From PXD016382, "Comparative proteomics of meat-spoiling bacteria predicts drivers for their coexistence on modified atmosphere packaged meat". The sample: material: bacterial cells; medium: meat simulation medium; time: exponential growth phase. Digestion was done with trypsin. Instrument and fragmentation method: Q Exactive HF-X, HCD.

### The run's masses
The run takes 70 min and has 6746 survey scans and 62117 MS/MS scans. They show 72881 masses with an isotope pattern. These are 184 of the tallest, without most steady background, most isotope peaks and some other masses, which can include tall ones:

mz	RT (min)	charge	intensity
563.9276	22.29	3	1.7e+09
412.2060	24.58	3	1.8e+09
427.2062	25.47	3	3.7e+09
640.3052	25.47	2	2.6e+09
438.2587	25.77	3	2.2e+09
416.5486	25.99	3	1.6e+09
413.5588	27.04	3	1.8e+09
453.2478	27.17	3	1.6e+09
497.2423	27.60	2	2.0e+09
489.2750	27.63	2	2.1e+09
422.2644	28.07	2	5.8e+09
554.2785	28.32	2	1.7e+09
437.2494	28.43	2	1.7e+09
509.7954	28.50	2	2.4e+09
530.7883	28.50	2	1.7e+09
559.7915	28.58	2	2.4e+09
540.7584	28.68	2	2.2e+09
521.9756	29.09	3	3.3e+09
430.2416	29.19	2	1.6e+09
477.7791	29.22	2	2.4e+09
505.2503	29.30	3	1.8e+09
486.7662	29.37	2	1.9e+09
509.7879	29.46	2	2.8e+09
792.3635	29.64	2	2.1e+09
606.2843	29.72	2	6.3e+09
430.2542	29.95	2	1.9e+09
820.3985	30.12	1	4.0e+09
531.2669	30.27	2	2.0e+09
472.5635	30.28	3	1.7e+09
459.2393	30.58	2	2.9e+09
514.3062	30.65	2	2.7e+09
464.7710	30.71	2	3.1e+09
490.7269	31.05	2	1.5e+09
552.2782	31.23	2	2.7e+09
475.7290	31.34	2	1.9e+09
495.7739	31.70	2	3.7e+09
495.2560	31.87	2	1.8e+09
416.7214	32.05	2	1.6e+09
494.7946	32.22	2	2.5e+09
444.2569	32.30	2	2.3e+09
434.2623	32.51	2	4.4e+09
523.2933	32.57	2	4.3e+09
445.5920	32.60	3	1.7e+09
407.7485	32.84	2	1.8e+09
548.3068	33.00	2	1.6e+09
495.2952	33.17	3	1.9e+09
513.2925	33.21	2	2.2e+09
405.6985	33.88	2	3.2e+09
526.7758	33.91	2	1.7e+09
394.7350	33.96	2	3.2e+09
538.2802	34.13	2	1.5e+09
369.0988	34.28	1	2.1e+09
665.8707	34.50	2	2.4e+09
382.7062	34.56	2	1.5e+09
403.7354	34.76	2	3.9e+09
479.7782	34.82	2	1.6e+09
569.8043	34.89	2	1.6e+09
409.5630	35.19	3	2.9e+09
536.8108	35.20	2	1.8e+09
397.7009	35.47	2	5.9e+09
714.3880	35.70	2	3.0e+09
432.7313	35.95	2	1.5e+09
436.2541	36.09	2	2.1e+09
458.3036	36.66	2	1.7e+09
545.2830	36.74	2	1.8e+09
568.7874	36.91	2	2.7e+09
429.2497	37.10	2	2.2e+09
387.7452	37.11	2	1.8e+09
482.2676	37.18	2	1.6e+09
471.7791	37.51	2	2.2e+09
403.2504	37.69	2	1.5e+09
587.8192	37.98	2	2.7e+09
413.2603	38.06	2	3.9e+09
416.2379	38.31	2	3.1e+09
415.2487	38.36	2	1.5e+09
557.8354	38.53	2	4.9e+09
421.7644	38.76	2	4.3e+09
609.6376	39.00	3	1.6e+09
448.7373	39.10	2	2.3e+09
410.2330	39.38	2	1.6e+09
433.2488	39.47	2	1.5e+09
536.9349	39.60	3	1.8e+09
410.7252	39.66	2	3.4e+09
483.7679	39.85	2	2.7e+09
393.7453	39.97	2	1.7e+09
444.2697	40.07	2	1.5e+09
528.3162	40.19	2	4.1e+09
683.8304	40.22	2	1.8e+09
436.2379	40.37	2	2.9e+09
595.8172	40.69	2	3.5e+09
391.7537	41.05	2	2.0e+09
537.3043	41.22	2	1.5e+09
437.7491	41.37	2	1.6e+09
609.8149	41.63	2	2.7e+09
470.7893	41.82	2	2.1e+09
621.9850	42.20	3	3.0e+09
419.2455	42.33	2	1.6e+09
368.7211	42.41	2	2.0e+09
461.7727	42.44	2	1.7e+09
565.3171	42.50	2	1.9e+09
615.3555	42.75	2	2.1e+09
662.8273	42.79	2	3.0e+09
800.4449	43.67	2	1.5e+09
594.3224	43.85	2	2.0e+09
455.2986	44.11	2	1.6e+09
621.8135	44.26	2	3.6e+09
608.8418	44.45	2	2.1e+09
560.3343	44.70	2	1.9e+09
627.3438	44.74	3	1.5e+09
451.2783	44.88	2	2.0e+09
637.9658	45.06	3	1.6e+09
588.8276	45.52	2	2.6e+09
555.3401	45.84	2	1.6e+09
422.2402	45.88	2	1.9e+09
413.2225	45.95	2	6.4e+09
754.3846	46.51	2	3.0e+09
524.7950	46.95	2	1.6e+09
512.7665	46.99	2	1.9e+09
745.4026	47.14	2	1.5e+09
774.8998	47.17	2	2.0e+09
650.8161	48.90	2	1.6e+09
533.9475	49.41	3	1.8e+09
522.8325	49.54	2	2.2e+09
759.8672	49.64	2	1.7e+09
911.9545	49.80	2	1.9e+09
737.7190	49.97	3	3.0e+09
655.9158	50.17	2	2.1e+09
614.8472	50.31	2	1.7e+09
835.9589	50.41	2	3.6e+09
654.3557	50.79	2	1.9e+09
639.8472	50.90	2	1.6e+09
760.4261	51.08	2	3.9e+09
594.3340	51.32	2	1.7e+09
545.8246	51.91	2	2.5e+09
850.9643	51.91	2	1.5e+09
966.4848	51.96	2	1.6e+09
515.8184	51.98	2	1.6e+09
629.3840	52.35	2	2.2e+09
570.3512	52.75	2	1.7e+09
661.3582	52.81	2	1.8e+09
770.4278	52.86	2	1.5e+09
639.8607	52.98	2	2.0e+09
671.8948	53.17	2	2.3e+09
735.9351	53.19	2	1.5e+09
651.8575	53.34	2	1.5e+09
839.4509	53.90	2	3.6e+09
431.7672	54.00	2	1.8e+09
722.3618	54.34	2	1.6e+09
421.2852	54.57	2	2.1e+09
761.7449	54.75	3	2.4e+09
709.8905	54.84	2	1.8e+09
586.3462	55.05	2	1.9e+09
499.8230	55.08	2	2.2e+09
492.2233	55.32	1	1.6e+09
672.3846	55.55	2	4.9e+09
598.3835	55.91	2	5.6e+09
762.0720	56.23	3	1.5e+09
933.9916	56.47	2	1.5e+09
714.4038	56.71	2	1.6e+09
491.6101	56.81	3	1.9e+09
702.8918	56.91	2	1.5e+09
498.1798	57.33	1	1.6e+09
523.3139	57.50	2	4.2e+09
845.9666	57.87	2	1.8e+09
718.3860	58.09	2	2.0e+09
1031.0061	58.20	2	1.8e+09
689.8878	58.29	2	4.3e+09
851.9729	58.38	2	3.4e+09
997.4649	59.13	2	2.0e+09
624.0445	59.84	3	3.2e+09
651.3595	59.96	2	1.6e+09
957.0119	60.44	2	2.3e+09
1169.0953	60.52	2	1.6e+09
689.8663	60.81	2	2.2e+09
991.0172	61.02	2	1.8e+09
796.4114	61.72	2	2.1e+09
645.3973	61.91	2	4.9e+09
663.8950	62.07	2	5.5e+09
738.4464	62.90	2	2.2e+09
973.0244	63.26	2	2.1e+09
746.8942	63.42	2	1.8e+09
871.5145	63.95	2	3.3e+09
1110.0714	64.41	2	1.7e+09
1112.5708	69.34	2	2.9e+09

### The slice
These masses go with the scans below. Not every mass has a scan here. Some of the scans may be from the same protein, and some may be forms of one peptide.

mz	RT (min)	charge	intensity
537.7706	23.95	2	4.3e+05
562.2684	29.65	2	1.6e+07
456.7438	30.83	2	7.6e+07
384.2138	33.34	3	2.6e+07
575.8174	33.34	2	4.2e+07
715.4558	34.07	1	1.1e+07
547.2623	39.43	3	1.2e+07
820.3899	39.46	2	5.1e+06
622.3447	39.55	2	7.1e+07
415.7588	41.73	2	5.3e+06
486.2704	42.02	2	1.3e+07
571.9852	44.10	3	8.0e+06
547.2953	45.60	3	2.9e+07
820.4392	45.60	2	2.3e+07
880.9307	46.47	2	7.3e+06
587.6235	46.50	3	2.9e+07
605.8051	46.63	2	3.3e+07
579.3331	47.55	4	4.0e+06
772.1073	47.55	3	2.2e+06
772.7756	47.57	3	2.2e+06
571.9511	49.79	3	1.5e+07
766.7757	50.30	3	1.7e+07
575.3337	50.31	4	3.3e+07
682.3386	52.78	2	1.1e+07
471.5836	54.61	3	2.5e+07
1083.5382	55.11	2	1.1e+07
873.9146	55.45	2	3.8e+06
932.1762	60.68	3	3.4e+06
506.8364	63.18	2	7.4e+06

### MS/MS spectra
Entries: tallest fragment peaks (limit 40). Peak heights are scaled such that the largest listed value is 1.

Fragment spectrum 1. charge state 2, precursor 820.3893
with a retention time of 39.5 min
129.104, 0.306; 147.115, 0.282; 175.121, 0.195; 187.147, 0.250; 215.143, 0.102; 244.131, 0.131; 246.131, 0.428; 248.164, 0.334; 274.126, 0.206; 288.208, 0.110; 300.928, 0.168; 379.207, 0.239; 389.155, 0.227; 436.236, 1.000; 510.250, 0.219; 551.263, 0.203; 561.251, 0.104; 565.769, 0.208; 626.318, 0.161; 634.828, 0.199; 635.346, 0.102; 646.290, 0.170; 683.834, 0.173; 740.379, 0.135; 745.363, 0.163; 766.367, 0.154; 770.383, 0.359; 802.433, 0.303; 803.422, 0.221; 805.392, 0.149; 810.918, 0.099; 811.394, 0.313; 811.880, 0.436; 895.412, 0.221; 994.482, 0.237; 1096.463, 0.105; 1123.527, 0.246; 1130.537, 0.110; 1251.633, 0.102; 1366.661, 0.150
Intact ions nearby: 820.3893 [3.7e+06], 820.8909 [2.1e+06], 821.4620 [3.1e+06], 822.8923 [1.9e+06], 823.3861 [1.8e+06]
Identified fragments: 147.115 is y1, 248.164 is y2, 379.207 is y3, 510.250 is y4, 766.367 is y6, 895.412 is y7, 994.482 is y8, 1123.527 is y9, 1251.633 is y10, 626.318 is y10++, 1366.661 is y11, 683.834 is y11++, 740.379 is y12++, 274.126 is b2, 389.155 is b3, 646.290 is b5, 745.363 is b6, 1130.537 is b9, 565.769 is b9++, 129.104 is y1-H2O, 246.131 is a2, 811.394 is p-H2O++, 811.880 is p-NH3++, 244.131 is int DK
Potential peptides: {"C[Carbamidomethyl]LDKEVEQQMMTK": "99%"}

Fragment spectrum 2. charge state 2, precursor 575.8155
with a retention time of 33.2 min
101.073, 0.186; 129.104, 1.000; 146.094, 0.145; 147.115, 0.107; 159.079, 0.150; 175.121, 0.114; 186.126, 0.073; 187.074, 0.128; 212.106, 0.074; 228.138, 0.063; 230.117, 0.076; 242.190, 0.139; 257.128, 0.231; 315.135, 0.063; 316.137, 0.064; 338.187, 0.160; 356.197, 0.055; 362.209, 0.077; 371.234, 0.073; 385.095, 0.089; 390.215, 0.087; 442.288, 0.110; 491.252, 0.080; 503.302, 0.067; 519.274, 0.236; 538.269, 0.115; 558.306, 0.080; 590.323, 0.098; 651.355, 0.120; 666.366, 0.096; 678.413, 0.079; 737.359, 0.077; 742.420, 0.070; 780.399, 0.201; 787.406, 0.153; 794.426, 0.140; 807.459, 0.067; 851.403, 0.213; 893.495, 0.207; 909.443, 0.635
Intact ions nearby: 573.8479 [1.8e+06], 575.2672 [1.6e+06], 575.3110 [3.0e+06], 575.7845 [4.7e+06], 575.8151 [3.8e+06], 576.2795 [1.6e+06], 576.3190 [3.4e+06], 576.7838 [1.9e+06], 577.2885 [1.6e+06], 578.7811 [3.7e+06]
Identified fragments: 175.121 is y1, 338.187 is y2, 538.269 is y4, 651.355 is y5, 780.399 is y6, 909.443 is y7, 519.274 is y8++, 242.190 is b2, 371.234 is b3
Potential peptides: {"LKEELAEYR": "99%"}
Probable second peptide in the scan: DAINM[Oxidation]VESGAK (2+, m/z 575.78): 147.115 is y1, 187.074 is b2, 362.209 is y4, 491.252 is y5, 590.323 is y6, 737.359 is y7, 851.403 is y8

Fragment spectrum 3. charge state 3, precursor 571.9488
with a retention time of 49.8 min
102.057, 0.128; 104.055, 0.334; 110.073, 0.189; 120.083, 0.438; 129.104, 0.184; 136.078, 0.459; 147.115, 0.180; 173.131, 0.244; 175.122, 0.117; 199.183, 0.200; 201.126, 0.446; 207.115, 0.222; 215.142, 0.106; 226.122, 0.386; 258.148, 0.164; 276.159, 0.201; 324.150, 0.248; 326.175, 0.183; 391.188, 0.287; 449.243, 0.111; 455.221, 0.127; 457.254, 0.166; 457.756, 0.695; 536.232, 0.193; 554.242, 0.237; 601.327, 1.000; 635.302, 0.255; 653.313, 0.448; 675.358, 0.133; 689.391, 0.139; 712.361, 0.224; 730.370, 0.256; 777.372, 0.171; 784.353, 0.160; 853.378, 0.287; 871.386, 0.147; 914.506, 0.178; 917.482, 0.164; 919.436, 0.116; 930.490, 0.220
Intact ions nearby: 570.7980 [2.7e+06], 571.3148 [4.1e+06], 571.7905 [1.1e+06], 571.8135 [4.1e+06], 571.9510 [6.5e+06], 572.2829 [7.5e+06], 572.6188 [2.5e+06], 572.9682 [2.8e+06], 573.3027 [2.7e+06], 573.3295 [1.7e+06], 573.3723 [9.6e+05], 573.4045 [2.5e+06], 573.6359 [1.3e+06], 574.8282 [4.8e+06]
Identified fragments: 147.115 is y1, 276.159 is y2, 391.188 is y3, 601.327 is y5, 730.370 is y6, 930.490 is y8, 324.150 is b2, 554.242 is b4, 653.313 is b5, 784.353 is b6, 871.386 is b7, 129.104 is y1-H2O, 258.148 is y2-H2O, 712.361 is y6-H2O, 536.232 is b4-H2O, 635.302 is b5-H2O, 853.378 is b7-H2O, 173.131 is int TV-CO, 201.126 is int TV, 326.175 is int PID, 455.221 is int EPID, 102.057 is imm E, 104.055 is imm M, 110.073 is imm H
Potential peptides: {"HWETVMSIEPIDEK": "99%"}

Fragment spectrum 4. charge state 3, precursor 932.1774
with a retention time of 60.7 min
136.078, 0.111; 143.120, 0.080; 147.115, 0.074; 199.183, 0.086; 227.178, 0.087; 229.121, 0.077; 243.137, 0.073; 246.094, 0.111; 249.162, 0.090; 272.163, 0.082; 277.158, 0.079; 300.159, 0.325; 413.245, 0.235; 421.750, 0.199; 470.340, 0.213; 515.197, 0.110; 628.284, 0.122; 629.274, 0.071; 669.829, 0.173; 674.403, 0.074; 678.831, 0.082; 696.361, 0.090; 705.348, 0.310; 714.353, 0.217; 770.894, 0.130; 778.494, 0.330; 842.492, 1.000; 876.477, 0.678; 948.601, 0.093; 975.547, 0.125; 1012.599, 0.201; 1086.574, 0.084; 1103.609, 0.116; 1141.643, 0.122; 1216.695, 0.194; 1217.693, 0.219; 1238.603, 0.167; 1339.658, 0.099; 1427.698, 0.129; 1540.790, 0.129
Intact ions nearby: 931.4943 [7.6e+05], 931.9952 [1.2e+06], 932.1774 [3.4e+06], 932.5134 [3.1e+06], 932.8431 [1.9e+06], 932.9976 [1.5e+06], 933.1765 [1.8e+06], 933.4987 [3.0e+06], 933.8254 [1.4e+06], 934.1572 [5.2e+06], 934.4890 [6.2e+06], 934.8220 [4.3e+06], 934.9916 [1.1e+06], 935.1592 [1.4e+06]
Identified fragments: 147.115 is y1, 470.340 is y4, 674.403 is y6, 842.492 is y8, 421.750 is y8++, 1012.599 is y10, 1141.643 is y11, 277.158 is b2, 678.831 is b13++, 1427.698 is b14, 714.353 is b14++, 1540.790 is b15, 770.894 is b15++, 778.494 is y8-CH4SO, 948.601 is y10-CH4SO, 669.829 is b13-H2O++, 705.348 is b14-H2O++, 249.162 is a2, 199.183 is int II-CO, 227.178 is int II, 243.137 is int EL, 300.159 is int IEG, 413.245 is int IIEG, 136.078 is imm Y
Potential peptides: {"YLTAGESHGPELTAIIEGLPAGM[Oxidation]PLLK": "90%"}
Probable second peptide in the scan: NMEGTIIQVPPMFSAVK (2+, m/z 931.50): 246.094 is b2, 876.477 is y8, 975.547 is y9, 1103.609 is y10, 1216.695 is y11

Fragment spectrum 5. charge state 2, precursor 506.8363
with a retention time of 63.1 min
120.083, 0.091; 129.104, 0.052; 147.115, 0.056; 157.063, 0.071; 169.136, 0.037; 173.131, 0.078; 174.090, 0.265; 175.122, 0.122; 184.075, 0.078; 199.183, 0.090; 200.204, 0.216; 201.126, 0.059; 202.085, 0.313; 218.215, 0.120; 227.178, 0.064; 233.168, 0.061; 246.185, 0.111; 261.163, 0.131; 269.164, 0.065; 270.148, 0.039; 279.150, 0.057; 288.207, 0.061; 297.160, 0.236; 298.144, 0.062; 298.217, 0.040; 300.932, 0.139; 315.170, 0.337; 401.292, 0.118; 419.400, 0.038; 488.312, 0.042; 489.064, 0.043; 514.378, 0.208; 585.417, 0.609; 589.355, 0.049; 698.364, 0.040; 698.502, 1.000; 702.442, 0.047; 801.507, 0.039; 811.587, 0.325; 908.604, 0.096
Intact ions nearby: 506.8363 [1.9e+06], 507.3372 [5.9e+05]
Identified fragments: 175.122 is y1, 288.207 is y2, 401.292 is y3, 514.378 is y4, 585.417 is y5, 698.502 is y6, 811.587 is y7, 202.085 is b2, 315.170 is b3, 184.075 is b2-H2O, 297.160 is b3-H2O, 298.144 is b3-NH3, 174.090 is a2, 173.131 is int SI-CO, 199.183 is int IL-CO, 201.126 is int SI, 227.178 is int IL, 298.217 is int ILA
Potential peptides: {"NSILALLIR": "99%"}

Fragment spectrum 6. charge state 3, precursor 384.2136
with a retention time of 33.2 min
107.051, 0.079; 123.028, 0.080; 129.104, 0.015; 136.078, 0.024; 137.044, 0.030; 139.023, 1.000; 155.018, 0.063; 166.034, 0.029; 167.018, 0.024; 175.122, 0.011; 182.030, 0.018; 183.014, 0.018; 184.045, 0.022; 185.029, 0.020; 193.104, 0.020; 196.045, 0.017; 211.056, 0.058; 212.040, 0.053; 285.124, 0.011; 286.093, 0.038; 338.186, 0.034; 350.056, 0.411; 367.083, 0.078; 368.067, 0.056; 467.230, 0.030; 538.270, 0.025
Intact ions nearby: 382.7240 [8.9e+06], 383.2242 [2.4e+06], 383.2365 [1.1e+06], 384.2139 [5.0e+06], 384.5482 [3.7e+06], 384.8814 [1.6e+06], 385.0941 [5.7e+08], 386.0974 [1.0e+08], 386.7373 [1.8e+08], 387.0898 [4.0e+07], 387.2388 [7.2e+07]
Same neutral mass as scan 2, in a different charge state and at about the same time. Shared peaks include scan 2's y1, y2 and y4.
Identified fragments: 175.122 is y1, 338.186 is y2, 467.230 is y3, 538.270 is y4, 136.078 is imm Y
Potential peptides: {"LKEELAEYR": "90%"}

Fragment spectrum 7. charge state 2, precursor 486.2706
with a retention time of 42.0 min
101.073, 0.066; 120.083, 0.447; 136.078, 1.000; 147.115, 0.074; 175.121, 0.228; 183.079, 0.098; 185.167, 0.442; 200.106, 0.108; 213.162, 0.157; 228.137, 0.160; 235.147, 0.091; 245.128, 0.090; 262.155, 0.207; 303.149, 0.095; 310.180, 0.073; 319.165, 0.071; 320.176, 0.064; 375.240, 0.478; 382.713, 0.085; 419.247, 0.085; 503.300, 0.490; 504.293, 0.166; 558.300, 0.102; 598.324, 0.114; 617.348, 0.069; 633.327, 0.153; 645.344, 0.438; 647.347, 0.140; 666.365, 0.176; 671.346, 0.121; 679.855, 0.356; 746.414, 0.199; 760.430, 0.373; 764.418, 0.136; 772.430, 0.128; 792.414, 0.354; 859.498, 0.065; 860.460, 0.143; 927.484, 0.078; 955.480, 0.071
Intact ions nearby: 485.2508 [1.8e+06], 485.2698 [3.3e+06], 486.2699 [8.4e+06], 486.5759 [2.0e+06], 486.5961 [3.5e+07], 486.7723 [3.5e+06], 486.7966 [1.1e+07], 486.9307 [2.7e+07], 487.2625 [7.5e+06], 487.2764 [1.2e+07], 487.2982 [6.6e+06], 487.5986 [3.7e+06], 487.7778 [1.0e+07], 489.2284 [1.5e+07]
Identified fragments: 147.115 is y1, 310.180 is y2, 558.300 is y4, 772.430 is y6, 200.106 is b2, 183.079 is b2-NH3, 101.073 is imm Q, 120.083 is imm F, 136.078 is imm Y
Potential peptides: {"AQTIFTYK": "95%"}
Probable second peptide in the scan: VYRPEFYQISR (3+, m/z 486.60): 175.121 is y1, 262.155 is y2, 375.240 is y3, 419.247 is b3, 503.300 is y4, 645.344 is b5, 666.365 is y5, 792.414 is b6, 955.480 is b7

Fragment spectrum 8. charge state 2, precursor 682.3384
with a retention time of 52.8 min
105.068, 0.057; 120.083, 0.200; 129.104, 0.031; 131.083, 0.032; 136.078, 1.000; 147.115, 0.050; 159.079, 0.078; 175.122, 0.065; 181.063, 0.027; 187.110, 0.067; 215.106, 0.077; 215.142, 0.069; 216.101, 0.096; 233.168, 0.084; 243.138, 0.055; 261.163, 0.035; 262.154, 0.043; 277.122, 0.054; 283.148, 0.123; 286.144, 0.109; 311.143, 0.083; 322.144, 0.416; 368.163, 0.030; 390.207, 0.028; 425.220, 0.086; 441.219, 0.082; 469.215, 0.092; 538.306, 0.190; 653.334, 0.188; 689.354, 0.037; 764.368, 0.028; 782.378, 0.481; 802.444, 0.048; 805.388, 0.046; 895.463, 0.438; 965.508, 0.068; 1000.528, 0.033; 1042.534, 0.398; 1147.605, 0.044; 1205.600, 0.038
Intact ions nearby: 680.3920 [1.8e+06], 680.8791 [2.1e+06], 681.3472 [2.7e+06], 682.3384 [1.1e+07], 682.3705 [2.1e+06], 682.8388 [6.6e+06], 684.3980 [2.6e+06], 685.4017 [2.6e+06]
Identified fragments: 175.122 is y1, 262.154 is y2, 425.220 is y3, 538.306 is y4, 653.334 is y5, 782.378 is y6, 895.463 is y7, 1042.534 is y8, 1205.600 is y9, 159.079 is b2, 322.144 is b3, 469.215 is b4, 764.368 is y6-H2O, 131.083 is a2, 441.219 is a4, 215.142 is int IE-CO, 233.168 is int FI-CO, 243.138 is int IE, 261.163 is int FI, 283.148 is int YF-CO, 311.143 is int YF, 368.163 is int GYF, 390.207 is int FIE, 120.083 is imm F, 136.078 is imm Y
Potential peptides: {"TGYFIEDIYSR": "99%"}

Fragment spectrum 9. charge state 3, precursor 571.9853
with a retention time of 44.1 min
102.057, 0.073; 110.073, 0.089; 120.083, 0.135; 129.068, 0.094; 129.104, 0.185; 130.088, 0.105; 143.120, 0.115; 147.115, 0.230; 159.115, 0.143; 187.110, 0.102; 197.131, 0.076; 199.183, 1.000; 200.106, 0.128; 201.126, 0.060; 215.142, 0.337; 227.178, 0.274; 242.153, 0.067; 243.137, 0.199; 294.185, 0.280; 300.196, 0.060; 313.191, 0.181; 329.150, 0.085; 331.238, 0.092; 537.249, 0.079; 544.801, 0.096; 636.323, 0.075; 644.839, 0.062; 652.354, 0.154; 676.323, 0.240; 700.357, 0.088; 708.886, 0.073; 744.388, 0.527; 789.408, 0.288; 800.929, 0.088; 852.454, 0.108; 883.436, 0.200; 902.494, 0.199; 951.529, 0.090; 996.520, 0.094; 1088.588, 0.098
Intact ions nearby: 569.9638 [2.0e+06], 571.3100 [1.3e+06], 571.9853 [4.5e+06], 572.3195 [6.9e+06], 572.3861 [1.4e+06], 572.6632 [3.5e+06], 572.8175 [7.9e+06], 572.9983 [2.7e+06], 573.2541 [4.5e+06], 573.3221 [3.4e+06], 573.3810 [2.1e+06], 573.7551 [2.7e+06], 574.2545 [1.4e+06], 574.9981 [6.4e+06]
Identified fragments: 147.115 is y1, 294.185 is y2, 852.454 is y7, 951.529 is y8, 1088.588 is y9, 544.801 is y9++, 644.839 is y11++, 744.388 is y13++, 800.929 is y14++, 227.178 is b2, 129.104 is y1-H2O, 130.088 is y1-NH3, 636.323 is y11-NH3++, 700.357 is y12-NH3++, 199.183 is a2, 197.131 is int TI-H2O, 200.106 is int AQ, 215.142 is int TI, 313.191 is int IAQ, 329.150 is int AQE, 102.057 is imm E, 110.073 is imm H, 120.083 is imm F
Potential peptides: {"LIAQEAHVNETTIFK": "99%"}

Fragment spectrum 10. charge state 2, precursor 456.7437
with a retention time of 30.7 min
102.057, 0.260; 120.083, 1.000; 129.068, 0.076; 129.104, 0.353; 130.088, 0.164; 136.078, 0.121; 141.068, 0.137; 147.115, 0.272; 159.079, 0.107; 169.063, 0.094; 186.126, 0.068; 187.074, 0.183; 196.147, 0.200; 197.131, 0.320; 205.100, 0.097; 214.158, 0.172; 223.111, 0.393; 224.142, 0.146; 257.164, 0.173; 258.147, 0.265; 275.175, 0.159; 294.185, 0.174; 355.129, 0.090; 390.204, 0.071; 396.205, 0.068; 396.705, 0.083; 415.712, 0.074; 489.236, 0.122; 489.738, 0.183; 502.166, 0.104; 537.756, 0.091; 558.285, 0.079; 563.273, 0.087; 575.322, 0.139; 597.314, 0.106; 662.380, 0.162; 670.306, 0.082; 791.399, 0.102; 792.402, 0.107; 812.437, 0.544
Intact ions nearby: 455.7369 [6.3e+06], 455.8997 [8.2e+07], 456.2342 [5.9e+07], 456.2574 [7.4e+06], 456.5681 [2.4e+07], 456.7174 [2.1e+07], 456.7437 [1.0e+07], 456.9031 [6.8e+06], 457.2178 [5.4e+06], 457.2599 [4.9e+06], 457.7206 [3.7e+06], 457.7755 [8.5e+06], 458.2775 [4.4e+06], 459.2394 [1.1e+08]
Identified fragments: 147.115 is y1, 662.380 is y6, 130.088 is y1-NH3, 223.111 is a2, 136.078 is imm Y
Potential peptides: {"SYTTAEIK": "45%", "none of these": "55%"}

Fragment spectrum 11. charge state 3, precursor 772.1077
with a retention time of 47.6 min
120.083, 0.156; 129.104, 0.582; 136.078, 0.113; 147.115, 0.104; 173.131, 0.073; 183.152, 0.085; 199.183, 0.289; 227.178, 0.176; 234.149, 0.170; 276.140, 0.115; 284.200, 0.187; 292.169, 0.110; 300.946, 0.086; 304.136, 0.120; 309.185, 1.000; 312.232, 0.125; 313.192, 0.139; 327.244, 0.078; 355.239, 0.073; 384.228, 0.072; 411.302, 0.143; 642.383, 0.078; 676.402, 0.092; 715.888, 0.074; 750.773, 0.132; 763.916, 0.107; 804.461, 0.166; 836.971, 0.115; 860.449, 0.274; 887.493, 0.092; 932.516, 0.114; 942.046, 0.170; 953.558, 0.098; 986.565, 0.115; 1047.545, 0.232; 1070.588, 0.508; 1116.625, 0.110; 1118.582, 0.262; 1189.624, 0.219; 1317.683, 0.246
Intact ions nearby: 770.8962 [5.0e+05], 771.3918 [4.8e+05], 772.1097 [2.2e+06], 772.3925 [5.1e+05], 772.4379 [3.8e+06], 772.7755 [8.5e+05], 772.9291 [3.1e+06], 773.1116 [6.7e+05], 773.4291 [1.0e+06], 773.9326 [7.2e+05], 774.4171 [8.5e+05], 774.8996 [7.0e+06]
Identified fragments: 147.115 is y1, 234.149 is y2, 860.449 is y8, 1070.588 is y10, 836.971 is y15++, 942.046 is y17++, 304.136 is b3, 953.558 is b9, 1116.625 is b10, 129.104 is a2, 276.140 is a3, 750.773 is p-CH4SO+++, 136.078 is imm Y
Potential peptides: {"GVM[Oxidation]KPIPTLYKPLPSVDIDSK": "90%"}
Probable second peptide in the scan: ILGAAADQGASLSEIK (2+, m/z 772.43): 227.178 is b2, 284.200 is b3, 355.239 is b4, 804.461 is y8, 932.516 is y9, 1047.545 is y10, 1118.582 is y11, 1189.624 is y12, 1317.683 is y14

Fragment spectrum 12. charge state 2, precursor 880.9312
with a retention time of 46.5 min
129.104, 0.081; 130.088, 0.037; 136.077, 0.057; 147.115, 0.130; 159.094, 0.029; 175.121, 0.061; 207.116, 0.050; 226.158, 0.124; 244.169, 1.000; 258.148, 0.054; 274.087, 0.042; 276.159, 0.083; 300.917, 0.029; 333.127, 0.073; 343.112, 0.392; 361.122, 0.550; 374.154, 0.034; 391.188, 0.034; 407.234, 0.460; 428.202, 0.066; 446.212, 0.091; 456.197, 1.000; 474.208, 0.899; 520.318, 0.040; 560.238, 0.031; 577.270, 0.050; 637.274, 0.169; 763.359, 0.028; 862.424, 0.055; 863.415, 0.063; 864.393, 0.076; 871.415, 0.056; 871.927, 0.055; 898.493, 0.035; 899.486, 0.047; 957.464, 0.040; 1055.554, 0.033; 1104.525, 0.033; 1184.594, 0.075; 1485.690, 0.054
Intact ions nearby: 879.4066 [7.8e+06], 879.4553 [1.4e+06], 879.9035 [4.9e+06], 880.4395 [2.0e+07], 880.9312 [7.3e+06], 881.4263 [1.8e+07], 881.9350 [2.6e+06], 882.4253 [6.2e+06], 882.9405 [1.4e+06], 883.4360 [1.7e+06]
Identified fragments: 147.115 is y1, 276.159 is y2, 391.188 is y3, 577.270 is y4, 871.415 is b8, 1055.554 is b10, 1184.594 is b11, 1485.690 is b13, 129.104 is y1-H2O, 130.088 is y1-NH3, 258.148 is y2-H2O, 560.238 is y4-NH3, 871.927 is p-H2O++, 159.094 is imm W
Potential peptides: {"RPGSQVMDAIEWDEK": "90%"}

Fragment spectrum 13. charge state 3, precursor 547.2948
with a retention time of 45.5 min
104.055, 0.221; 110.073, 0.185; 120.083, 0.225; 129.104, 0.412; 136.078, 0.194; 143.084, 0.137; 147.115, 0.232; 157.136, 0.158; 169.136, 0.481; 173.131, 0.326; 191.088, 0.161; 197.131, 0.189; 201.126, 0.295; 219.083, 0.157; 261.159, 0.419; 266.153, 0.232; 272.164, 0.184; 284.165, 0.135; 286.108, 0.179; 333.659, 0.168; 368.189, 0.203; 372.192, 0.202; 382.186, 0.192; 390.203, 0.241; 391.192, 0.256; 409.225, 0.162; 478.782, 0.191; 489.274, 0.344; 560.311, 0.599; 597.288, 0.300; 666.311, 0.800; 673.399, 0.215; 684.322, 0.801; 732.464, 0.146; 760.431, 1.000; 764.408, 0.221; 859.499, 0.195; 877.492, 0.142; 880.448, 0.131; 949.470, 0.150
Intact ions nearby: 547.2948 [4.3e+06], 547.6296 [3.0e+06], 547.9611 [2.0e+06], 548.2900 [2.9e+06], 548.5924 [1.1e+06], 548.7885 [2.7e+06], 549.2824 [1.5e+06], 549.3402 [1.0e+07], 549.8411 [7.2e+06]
Identified fragments: 147.115 is y1, 261.159 is y2, 390.203 is y3, 489.274 is y4, 560.311 is y5, 673.399 is y6, 760.431 is y7, 859.499 is y8, 478.782 is y9++, 409.225 is b4, 597.288 is b6, 684.322 is b7, 391.192 is b8++, 880.448 is b9, 129.104 is y1-H2O, 372.192 is y3-H2O, 666.311 is b7-H2O, 333.659 is b7-H2O++, 382.186 is b8-H2O++, 949.470 is b10-H2O, 169.136 is int PV-CO, 173.131 is int SL-CO, 197.131 is int PV, 201.126 is int SL, 266.153 is int SPV-H2O, 272.164 is int GLT, 284.165 is int SPV, 104.055 is imm M, 110.073 is imm H
Potential peptides: {"HGLTMGSPVSLAVENK": "99%"}

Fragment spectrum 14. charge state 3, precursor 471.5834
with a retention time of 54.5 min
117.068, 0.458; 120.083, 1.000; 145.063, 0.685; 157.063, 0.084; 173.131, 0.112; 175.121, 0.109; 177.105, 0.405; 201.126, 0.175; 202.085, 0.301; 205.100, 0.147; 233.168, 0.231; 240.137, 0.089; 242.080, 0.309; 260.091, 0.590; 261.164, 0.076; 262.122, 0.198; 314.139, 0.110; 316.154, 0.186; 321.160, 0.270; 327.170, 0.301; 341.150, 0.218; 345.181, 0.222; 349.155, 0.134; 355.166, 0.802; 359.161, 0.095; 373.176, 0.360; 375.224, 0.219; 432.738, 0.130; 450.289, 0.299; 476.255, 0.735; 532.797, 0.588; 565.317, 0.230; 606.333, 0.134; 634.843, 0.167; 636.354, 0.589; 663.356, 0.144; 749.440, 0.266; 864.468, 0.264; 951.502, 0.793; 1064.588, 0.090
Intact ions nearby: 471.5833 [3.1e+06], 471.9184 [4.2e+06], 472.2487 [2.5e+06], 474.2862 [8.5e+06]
Identified fragments: none
Potential peptides: unknown

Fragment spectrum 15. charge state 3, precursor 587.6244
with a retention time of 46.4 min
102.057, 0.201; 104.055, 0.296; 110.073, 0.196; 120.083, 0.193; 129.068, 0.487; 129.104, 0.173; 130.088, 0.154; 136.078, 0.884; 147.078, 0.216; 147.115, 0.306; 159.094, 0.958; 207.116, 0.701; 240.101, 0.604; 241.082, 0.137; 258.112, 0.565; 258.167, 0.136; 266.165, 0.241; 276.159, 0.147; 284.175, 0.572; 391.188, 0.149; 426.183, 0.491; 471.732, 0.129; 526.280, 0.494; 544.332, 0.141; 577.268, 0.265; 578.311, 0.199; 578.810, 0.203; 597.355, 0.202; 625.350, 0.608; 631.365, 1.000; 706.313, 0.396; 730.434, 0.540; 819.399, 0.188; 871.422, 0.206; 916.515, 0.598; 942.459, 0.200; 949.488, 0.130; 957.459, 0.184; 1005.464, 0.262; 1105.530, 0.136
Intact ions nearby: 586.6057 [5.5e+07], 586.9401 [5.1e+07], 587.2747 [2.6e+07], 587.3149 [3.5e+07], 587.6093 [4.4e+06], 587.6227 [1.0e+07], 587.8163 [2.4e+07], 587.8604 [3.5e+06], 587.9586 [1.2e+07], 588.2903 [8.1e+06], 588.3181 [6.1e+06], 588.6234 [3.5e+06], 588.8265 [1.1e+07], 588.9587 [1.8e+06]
Same neutral mass as scan 12, in a different charge state and at about the same time. The peaks in common include that scan's b8, y1, y2, y3 and y4.
Identified fragments: 147.115 is y1, 276.159 is y2, 391.188 is y3, 577.268 is y4, 706.313 is y5, 819.399 is y6, 1005.464 is y8, 526.280 is b5, 625.350 is b6, 871.422 is b8, 942.459 is b9, 471.732 is b9++, 129.104 is y1-H2O, 130.088 is y1-NH3, 597.355 is a6, 102.057 is imm E, 104.055 is imm M, 159.094 is imm W
Potential peptides: {"RPGSQVMDAIEWDEK": "99%"}
Probable second peptide in the scan: EQWVSFIHK (2+, m/z 587.31): 258.112 is b2, 284.175 is y2, 544.332 is y4, 631.365 is y5, 730.434 is y6, 916.515 is y7

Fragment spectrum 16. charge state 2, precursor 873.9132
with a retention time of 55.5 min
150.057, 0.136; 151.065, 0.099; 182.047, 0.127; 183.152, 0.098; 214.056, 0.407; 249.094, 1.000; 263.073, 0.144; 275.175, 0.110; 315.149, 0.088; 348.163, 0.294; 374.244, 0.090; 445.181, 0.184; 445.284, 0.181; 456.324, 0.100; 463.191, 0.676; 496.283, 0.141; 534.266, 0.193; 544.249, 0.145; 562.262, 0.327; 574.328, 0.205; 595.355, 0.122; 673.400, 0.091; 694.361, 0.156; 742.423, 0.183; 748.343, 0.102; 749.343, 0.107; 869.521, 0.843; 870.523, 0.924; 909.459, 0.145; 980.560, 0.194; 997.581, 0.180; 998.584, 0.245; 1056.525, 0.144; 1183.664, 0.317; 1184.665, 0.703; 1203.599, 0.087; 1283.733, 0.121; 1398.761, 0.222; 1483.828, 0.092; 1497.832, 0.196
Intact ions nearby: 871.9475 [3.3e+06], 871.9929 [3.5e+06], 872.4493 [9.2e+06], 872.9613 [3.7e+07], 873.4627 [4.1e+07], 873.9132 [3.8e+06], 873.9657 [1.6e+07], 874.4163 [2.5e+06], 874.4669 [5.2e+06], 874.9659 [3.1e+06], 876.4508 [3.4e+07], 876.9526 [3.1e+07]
Identified fragments: 694.361 is y6, 909.459 is y8, 1056.525 is y9, 1203.599 is y10
Potential peptides: {"EEVDAFFSQPFSSTR": "65%", "none of these": "35%"}

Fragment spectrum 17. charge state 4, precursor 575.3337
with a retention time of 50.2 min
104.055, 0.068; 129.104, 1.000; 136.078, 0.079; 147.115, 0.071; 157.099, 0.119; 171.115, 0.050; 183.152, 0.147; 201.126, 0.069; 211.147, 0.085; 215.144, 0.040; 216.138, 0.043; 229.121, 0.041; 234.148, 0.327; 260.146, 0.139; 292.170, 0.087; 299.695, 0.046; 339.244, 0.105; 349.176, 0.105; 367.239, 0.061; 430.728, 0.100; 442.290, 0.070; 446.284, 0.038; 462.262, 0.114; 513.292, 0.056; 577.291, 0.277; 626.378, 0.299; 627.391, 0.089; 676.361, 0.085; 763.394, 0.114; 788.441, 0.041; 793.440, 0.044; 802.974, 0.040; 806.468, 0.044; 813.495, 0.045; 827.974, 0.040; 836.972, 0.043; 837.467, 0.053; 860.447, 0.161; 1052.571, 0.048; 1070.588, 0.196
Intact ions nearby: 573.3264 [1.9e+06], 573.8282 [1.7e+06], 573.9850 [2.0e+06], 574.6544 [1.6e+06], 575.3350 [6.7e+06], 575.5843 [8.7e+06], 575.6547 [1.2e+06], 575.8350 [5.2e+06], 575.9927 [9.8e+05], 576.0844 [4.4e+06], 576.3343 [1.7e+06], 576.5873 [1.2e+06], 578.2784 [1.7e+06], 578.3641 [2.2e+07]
Against scan 11, this peptide measures about 16.00 Da lighter. The peaks in common include that scan's y1, y2, y8, y10 and y15++.
Identified fragments: 147.115 is y1, 234.148 is y2, 349.176 is y3, 462.262 is y4, 577.291 is y5, 676.361 is y6, 763.394 is y7, 860.447 is y8, 430.728 is y8++, 1070.588 is y10, 788.441 is y14++, 836.972 is y15++, 157.099 is b2, 513.292 is b5, 626.378 is b6, 216.138 is y2-H2O, 1052.571 is y10-H2O, 827.974 is y15-H2O++, 806.468 is b8-H2O, 802.974 is b15-H2O++, 129.104 is a2, 260.146 is a3, 183.152 is int PI-CO, 201.126 is int DI-CO, 211.147 is int PI, 215.144 is int TL, 229.121 is int DI, 292.170 is int YK, 339.244 is int KPI, 104.055 is imm M, 136.078 is imm Y, 837.467 is y15++ isotope
Potential peptides: {"GVMKPIPTLYKPLPSVDIDSK": "99%"}

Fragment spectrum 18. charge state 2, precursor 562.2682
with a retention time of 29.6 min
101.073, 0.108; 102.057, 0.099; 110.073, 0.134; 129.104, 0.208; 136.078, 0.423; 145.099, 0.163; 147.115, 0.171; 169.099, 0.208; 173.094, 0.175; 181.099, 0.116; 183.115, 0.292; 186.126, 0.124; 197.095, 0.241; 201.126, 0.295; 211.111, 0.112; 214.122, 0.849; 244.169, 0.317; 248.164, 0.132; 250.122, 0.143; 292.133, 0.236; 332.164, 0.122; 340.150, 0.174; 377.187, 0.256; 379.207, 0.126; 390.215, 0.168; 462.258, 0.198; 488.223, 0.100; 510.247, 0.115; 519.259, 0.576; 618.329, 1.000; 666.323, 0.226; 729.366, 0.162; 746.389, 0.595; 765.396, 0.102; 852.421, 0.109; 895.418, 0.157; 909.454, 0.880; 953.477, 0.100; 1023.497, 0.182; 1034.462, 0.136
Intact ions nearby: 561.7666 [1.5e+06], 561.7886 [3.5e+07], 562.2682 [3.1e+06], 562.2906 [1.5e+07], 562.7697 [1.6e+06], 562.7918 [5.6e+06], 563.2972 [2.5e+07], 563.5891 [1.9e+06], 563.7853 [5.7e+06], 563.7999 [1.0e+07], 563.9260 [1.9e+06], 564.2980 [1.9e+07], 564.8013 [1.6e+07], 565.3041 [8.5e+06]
Compared with scan 1, this peptide measures about 516.24 Da lighter. The peaks in common include that scan's y1, y2, y3, y4 and y7.
Identified fragments: 147.115 is y1, 248.164 is y2, 379.207 is y3, 510.247 is y4, 895.418 is y7, 129.104 is y1-H2O, 211.111 is b2-H2O, 102.057 is a1, 201.126 is a2, 101.073 is imm Q
Potential peptides: {"EVEQQMMTK": "90%"}
Probable second peptide in the scan: VNYQVENTR (2+, m/z 561.79): 214.122 is b2, 377.187 is b3, 390.215 is y3, 519.259 is y4, 618.329 is y5, 746.389 is y6, 909.454 is y7, 1023.497 is y8

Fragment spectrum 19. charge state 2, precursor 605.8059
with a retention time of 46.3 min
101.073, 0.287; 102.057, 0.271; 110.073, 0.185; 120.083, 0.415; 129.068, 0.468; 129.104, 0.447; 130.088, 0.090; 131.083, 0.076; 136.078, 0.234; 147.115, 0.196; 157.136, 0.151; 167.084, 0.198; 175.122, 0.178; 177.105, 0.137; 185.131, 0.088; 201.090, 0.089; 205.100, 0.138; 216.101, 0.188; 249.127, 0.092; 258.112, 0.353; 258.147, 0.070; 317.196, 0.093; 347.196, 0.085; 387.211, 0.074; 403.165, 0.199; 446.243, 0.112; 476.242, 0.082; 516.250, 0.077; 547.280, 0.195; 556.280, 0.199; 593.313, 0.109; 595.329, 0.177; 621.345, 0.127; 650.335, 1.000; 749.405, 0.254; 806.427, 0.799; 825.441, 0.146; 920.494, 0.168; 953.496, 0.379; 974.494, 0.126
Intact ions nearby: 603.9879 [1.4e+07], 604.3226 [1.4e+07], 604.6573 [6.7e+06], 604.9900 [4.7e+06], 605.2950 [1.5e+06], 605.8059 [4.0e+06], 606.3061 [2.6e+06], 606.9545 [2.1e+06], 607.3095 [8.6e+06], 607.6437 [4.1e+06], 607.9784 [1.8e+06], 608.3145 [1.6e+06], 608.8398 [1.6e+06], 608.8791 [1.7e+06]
Identified fragments: 175.122 is y1, 317.196 is y3, 446.243 is y4, 593.313 is y5, 650.335 is y6, 749.405 is y7, 806.427 is y8, 953.496 is y9, 129.068 is b2, 258.112 is b3, 101.073 is a2, 177.105 is int FG-CO, 201.090 is int AE, 205.100 is int FG, 102.057 is imm E, 120.083 is imm F
Potential peptides: {"GAEFGVGFEAAR": "99%"}

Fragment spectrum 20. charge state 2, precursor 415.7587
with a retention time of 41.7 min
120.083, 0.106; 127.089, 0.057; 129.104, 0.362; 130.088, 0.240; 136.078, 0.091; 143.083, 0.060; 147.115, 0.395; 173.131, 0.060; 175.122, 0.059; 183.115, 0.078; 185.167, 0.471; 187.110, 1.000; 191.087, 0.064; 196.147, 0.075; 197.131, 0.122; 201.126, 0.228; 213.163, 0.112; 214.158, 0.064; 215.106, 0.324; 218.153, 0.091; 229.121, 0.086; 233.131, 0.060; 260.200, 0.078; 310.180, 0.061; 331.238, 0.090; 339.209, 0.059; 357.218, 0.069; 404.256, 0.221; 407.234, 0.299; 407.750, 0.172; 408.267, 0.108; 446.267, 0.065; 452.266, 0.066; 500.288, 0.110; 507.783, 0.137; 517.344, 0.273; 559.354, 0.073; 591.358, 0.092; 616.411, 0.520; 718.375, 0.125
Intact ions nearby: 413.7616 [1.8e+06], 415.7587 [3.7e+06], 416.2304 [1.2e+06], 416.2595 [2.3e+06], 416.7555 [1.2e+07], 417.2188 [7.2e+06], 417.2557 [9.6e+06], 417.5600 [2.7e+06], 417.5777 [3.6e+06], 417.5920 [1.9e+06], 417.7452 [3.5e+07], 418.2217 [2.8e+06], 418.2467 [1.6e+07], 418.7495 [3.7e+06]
Identified fragments: 147.115 is y1, 260.200 is y2, 404.256 is y4, 517.344 is y5, 616.411 is y6, 215.106 is b2, 129.104 is y1-H2O, 130.088 is y1-NH3, 187.110 is a2, 173.131 is int SI-CO, 183.115 is int SI-H2O, 185.167 is int VI-CO, 201.126 is int SI, 213.163 is int VI, 357.218 is int VIGS
Potential peptides: {"DVVIGSIK": "90%"}

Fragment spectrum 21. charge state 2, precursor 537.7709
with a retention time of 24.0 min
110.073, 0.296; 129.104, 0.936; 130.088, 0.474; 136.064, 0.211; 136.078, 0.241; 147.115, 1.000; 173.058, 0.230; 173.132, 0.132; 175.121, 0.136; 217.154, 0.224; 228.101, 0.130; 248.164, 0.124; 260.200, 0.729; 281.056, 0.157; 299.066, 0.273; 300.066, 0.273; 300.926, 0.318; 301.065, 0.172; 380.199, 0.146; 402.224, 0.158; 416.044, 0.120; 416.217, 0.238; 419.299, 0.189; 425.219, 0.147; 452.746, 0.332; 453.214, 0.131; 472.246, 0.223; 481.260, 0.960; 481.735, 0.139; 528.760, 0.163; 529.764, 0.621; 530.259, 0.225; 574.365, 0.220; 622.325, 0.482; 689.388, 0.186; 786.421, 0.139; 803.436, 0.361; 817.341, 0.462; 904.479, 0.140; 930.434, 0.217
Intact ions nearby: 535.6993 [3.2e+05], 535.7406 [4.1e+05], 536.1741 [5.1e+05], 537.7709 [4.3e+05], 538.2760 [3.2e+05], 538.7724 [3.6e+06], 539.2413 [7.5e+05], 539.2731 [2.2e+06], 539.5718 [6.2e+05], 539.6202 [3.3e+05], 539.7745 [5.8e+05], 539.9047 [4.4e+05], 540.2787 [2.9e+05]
Identified fragments: 147.115 is y1, 248.164 is y2, 622.325 is y5, 380.199 is y6++, 453.214 is b4, 129.104 is y1-H2O, 130.088 is y1-NH3, 173.132 is a2, 425.219 is a4, 110.073 is imm H, 136.078 is imm Y
Potential peptides: {"LSDHPNYTK": "99%"}

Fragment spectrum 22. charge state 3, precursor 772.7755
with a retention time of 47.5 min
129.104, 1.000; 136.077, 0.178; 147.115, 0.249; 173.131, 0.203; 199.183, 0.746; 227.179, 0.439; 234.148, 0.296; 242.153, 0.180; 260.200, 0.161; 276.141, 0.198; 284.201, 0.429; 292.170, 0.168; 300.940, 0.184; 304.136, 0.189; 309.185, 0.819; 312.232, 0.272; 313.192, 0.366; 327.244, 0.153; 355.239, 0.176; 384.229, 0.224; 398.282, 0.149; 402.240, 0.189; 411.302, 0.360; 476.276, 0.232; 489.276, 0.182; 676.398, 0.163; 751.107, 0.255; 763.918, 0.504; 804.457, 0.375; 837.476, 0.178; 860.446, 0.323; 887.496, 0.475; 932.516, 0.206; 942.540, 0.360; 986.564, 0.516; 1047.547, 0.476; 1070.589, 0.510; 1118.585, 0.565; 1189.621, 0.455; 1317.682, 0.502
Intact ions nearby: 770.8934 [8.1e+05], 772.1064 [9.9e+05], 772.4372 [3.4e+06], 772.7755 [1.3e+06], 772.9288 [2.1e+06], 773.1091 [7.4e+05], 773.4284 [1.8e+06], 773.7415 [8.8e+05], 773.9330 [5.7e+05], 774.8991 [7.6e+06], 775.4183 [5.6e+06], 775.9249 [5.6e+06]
Identified fragments: 147.115 is y1, 234.148 is y2, 860.446 is y8, 1070.589 is y10, 304.136 is b3, 129.104 is a2, 276.141 is a3, 136.077 is imm Y
Potential peptides: {"GVM[Oxidation]KPIPTLYKPLPSVDIDSK picked at isotope +2": "85%", "none of these": "15%"}

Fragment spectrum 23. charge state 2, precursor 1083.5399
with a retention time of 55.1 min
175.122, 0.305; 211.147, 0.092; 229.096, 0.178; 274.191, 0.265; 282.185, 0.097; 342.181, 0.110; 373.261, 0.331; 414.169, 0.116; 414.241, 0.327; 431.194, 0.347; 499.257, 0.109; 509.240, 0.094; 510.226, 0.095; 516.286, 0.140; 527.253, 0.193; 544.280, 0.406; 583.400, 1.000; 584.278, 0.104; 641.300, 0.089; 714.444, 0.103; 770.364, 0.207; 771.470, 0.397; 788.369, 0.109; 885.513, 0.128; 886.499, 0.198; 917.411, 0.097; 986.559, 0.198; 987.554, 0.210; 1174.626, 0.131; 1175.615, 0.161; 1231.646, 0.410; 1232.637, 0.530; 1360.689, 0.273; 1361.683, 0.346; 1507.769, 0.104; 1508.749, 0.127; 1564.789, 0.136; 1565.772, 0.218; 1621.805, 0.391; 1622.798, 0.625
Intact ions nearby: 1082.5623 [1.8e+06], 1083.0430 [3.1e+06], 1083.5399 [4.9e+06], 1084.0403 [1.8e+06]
Identified fragments: 175.122 is y1, 274.191 is y2, 373.261 is y3, 583.400 is y5, 714.444 is y6, 771.470 is y7, 885.513 is y8, 986.559 is y9, 1174.626 is y11, 1231.646 is y12, 1360.689 is y13, 1507.769 is y14, 1564.789 is y15, 1621.805 is y16, 431.194 is b4, 544.280 is b5, 414.169 is b4-NH3, 527.253 is b5-NH3, 584.278 is b6-NH3, 641.300 is b7-NH3, 788.369 is b8-NH3, 917.411 is b9-NH3, 516.286 is a5, 211.147 is int PI, 229.096 is int NN, 342.181 is int NNL, 987.554 is y9 isotope, 1361.683 is y13 isotope, 1622.798 is y16 isotope
Potential peptides: {"TTNNLGGFEGGMTNGMPIVVR picked at isotope +1": "90%", "TTNNLGGFEGGMTN[Deamidated]GMPIVVR": "5%"}
The extra dalton could be deamidation or an isotope peak.

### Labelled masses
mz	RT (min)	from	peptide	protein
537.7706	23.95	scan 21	LSDHPNYTK	TetR/AcrR family transcriptional regulator (A0AAW8R9R0)
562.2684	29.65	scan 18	EVEQQMMTK	aroC
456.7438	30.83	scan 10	SYTTAEIK (only a guess)	aroC, if the peptide is right
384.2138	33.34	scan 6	LKEELAEYR	aroC
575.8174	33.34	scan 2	LKEELAEYR	aroC
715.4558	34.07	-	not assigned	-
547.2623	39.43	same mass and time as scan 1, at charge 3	C[Carbamidomethyl]LDKEVEQQMMTK	aroC
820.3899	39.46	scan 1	C[Carbamidomethyl]LDKEVEQQMMTK	aroC
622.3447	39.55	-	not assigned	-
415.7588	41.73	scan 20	DVVIGSIK	TetR/AcrR family transcriptional regulator (A0AAW8R9R0)
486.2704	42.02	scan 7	AQTIFTYK	TetR/AcrR family transcriptional regulator (A0AAW8R9R0)
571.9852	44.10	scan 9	LIAQEAHVNETTIFK	TetR/AcrR family transcriptional regulator (A0AAW8R9R0)
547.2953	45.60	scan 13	HGLTMGSPVSLAVENK	aroC
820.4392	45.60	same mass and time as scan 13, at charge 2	HGLTMGSPVSLAVENK	aroC
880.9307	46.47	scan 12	RPGSQVMDAIEWDEK	aroC
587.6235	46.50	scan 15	RPGSQVMDAIEWDEK	aroC
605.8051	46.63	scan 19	GAEFGVGFEAAR	aroC
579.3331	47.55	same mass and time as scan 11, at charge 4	GVM[Oxidation]KPIPTLYKPLPSVDIDSK	aroC
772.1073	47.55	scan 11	GVM[Oxidation]KPIPTLYKPLPSVDIDSK	aroC
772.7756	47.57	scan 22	GVM[Oxidation]KPIPTLYKPLPSVDIDSK picked at isotope +2	aroC
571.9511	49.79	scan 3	HWETVMSIEPIDEK	aroC
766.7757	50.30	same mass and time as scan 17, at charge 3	GVMKPIPTLYKPLPSVDIDSK	aroC
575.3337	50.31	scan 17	GVMKPIPTLYKPLPSVDIDSK	aroC
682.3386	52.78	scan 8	TGYFIEDIYSR	TetR/AcrR family transcriptional regulator (A0AAW8R9R0)
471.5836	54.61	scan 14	not assigned	-
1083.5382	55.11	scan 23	TTNNLGGFEGGMTNGMPIVVR picked at isotope +1	aroC
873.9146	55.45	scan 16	EEVDAFFSQPFSSTR (uncertain)	TetR/AcrR family transcriptional regulator (A0AAW8R9R0), if the peptide is right
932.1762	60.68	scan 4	YLTAGESHGPELTAIIEGLPAGM[Oxidation]PLLK	aroC
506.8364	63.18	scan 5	NSILALLIR	TetR/AcrR family transcriptional regulator (A0AAW8R9R0)

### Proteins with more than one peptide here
- Scans 1, 2, 3, 4, 6, 11, 12, 13, 15, 17, 18, 19, 22 and 23: 10 peptides of Chorismate synthase (aroC, A0A2R8A3T9). These scans cover residues 3-29, 64-79, 83-96, 191-203, 255-281, 287-328 and 374-382 of its 388 residues. Scan 10 may belong here too.
- Scans 5, 7, 8, 9, 20 and 21: 6 peptides of TetR/AcrR family transcriptional regulator (MX635_06715, A0AAW8R9R0). These scans cover residues 36-50, 92-102, 105-112, 119-126, 141-149 and 161-169 of its 197 residues. Scan 16 may belong here too.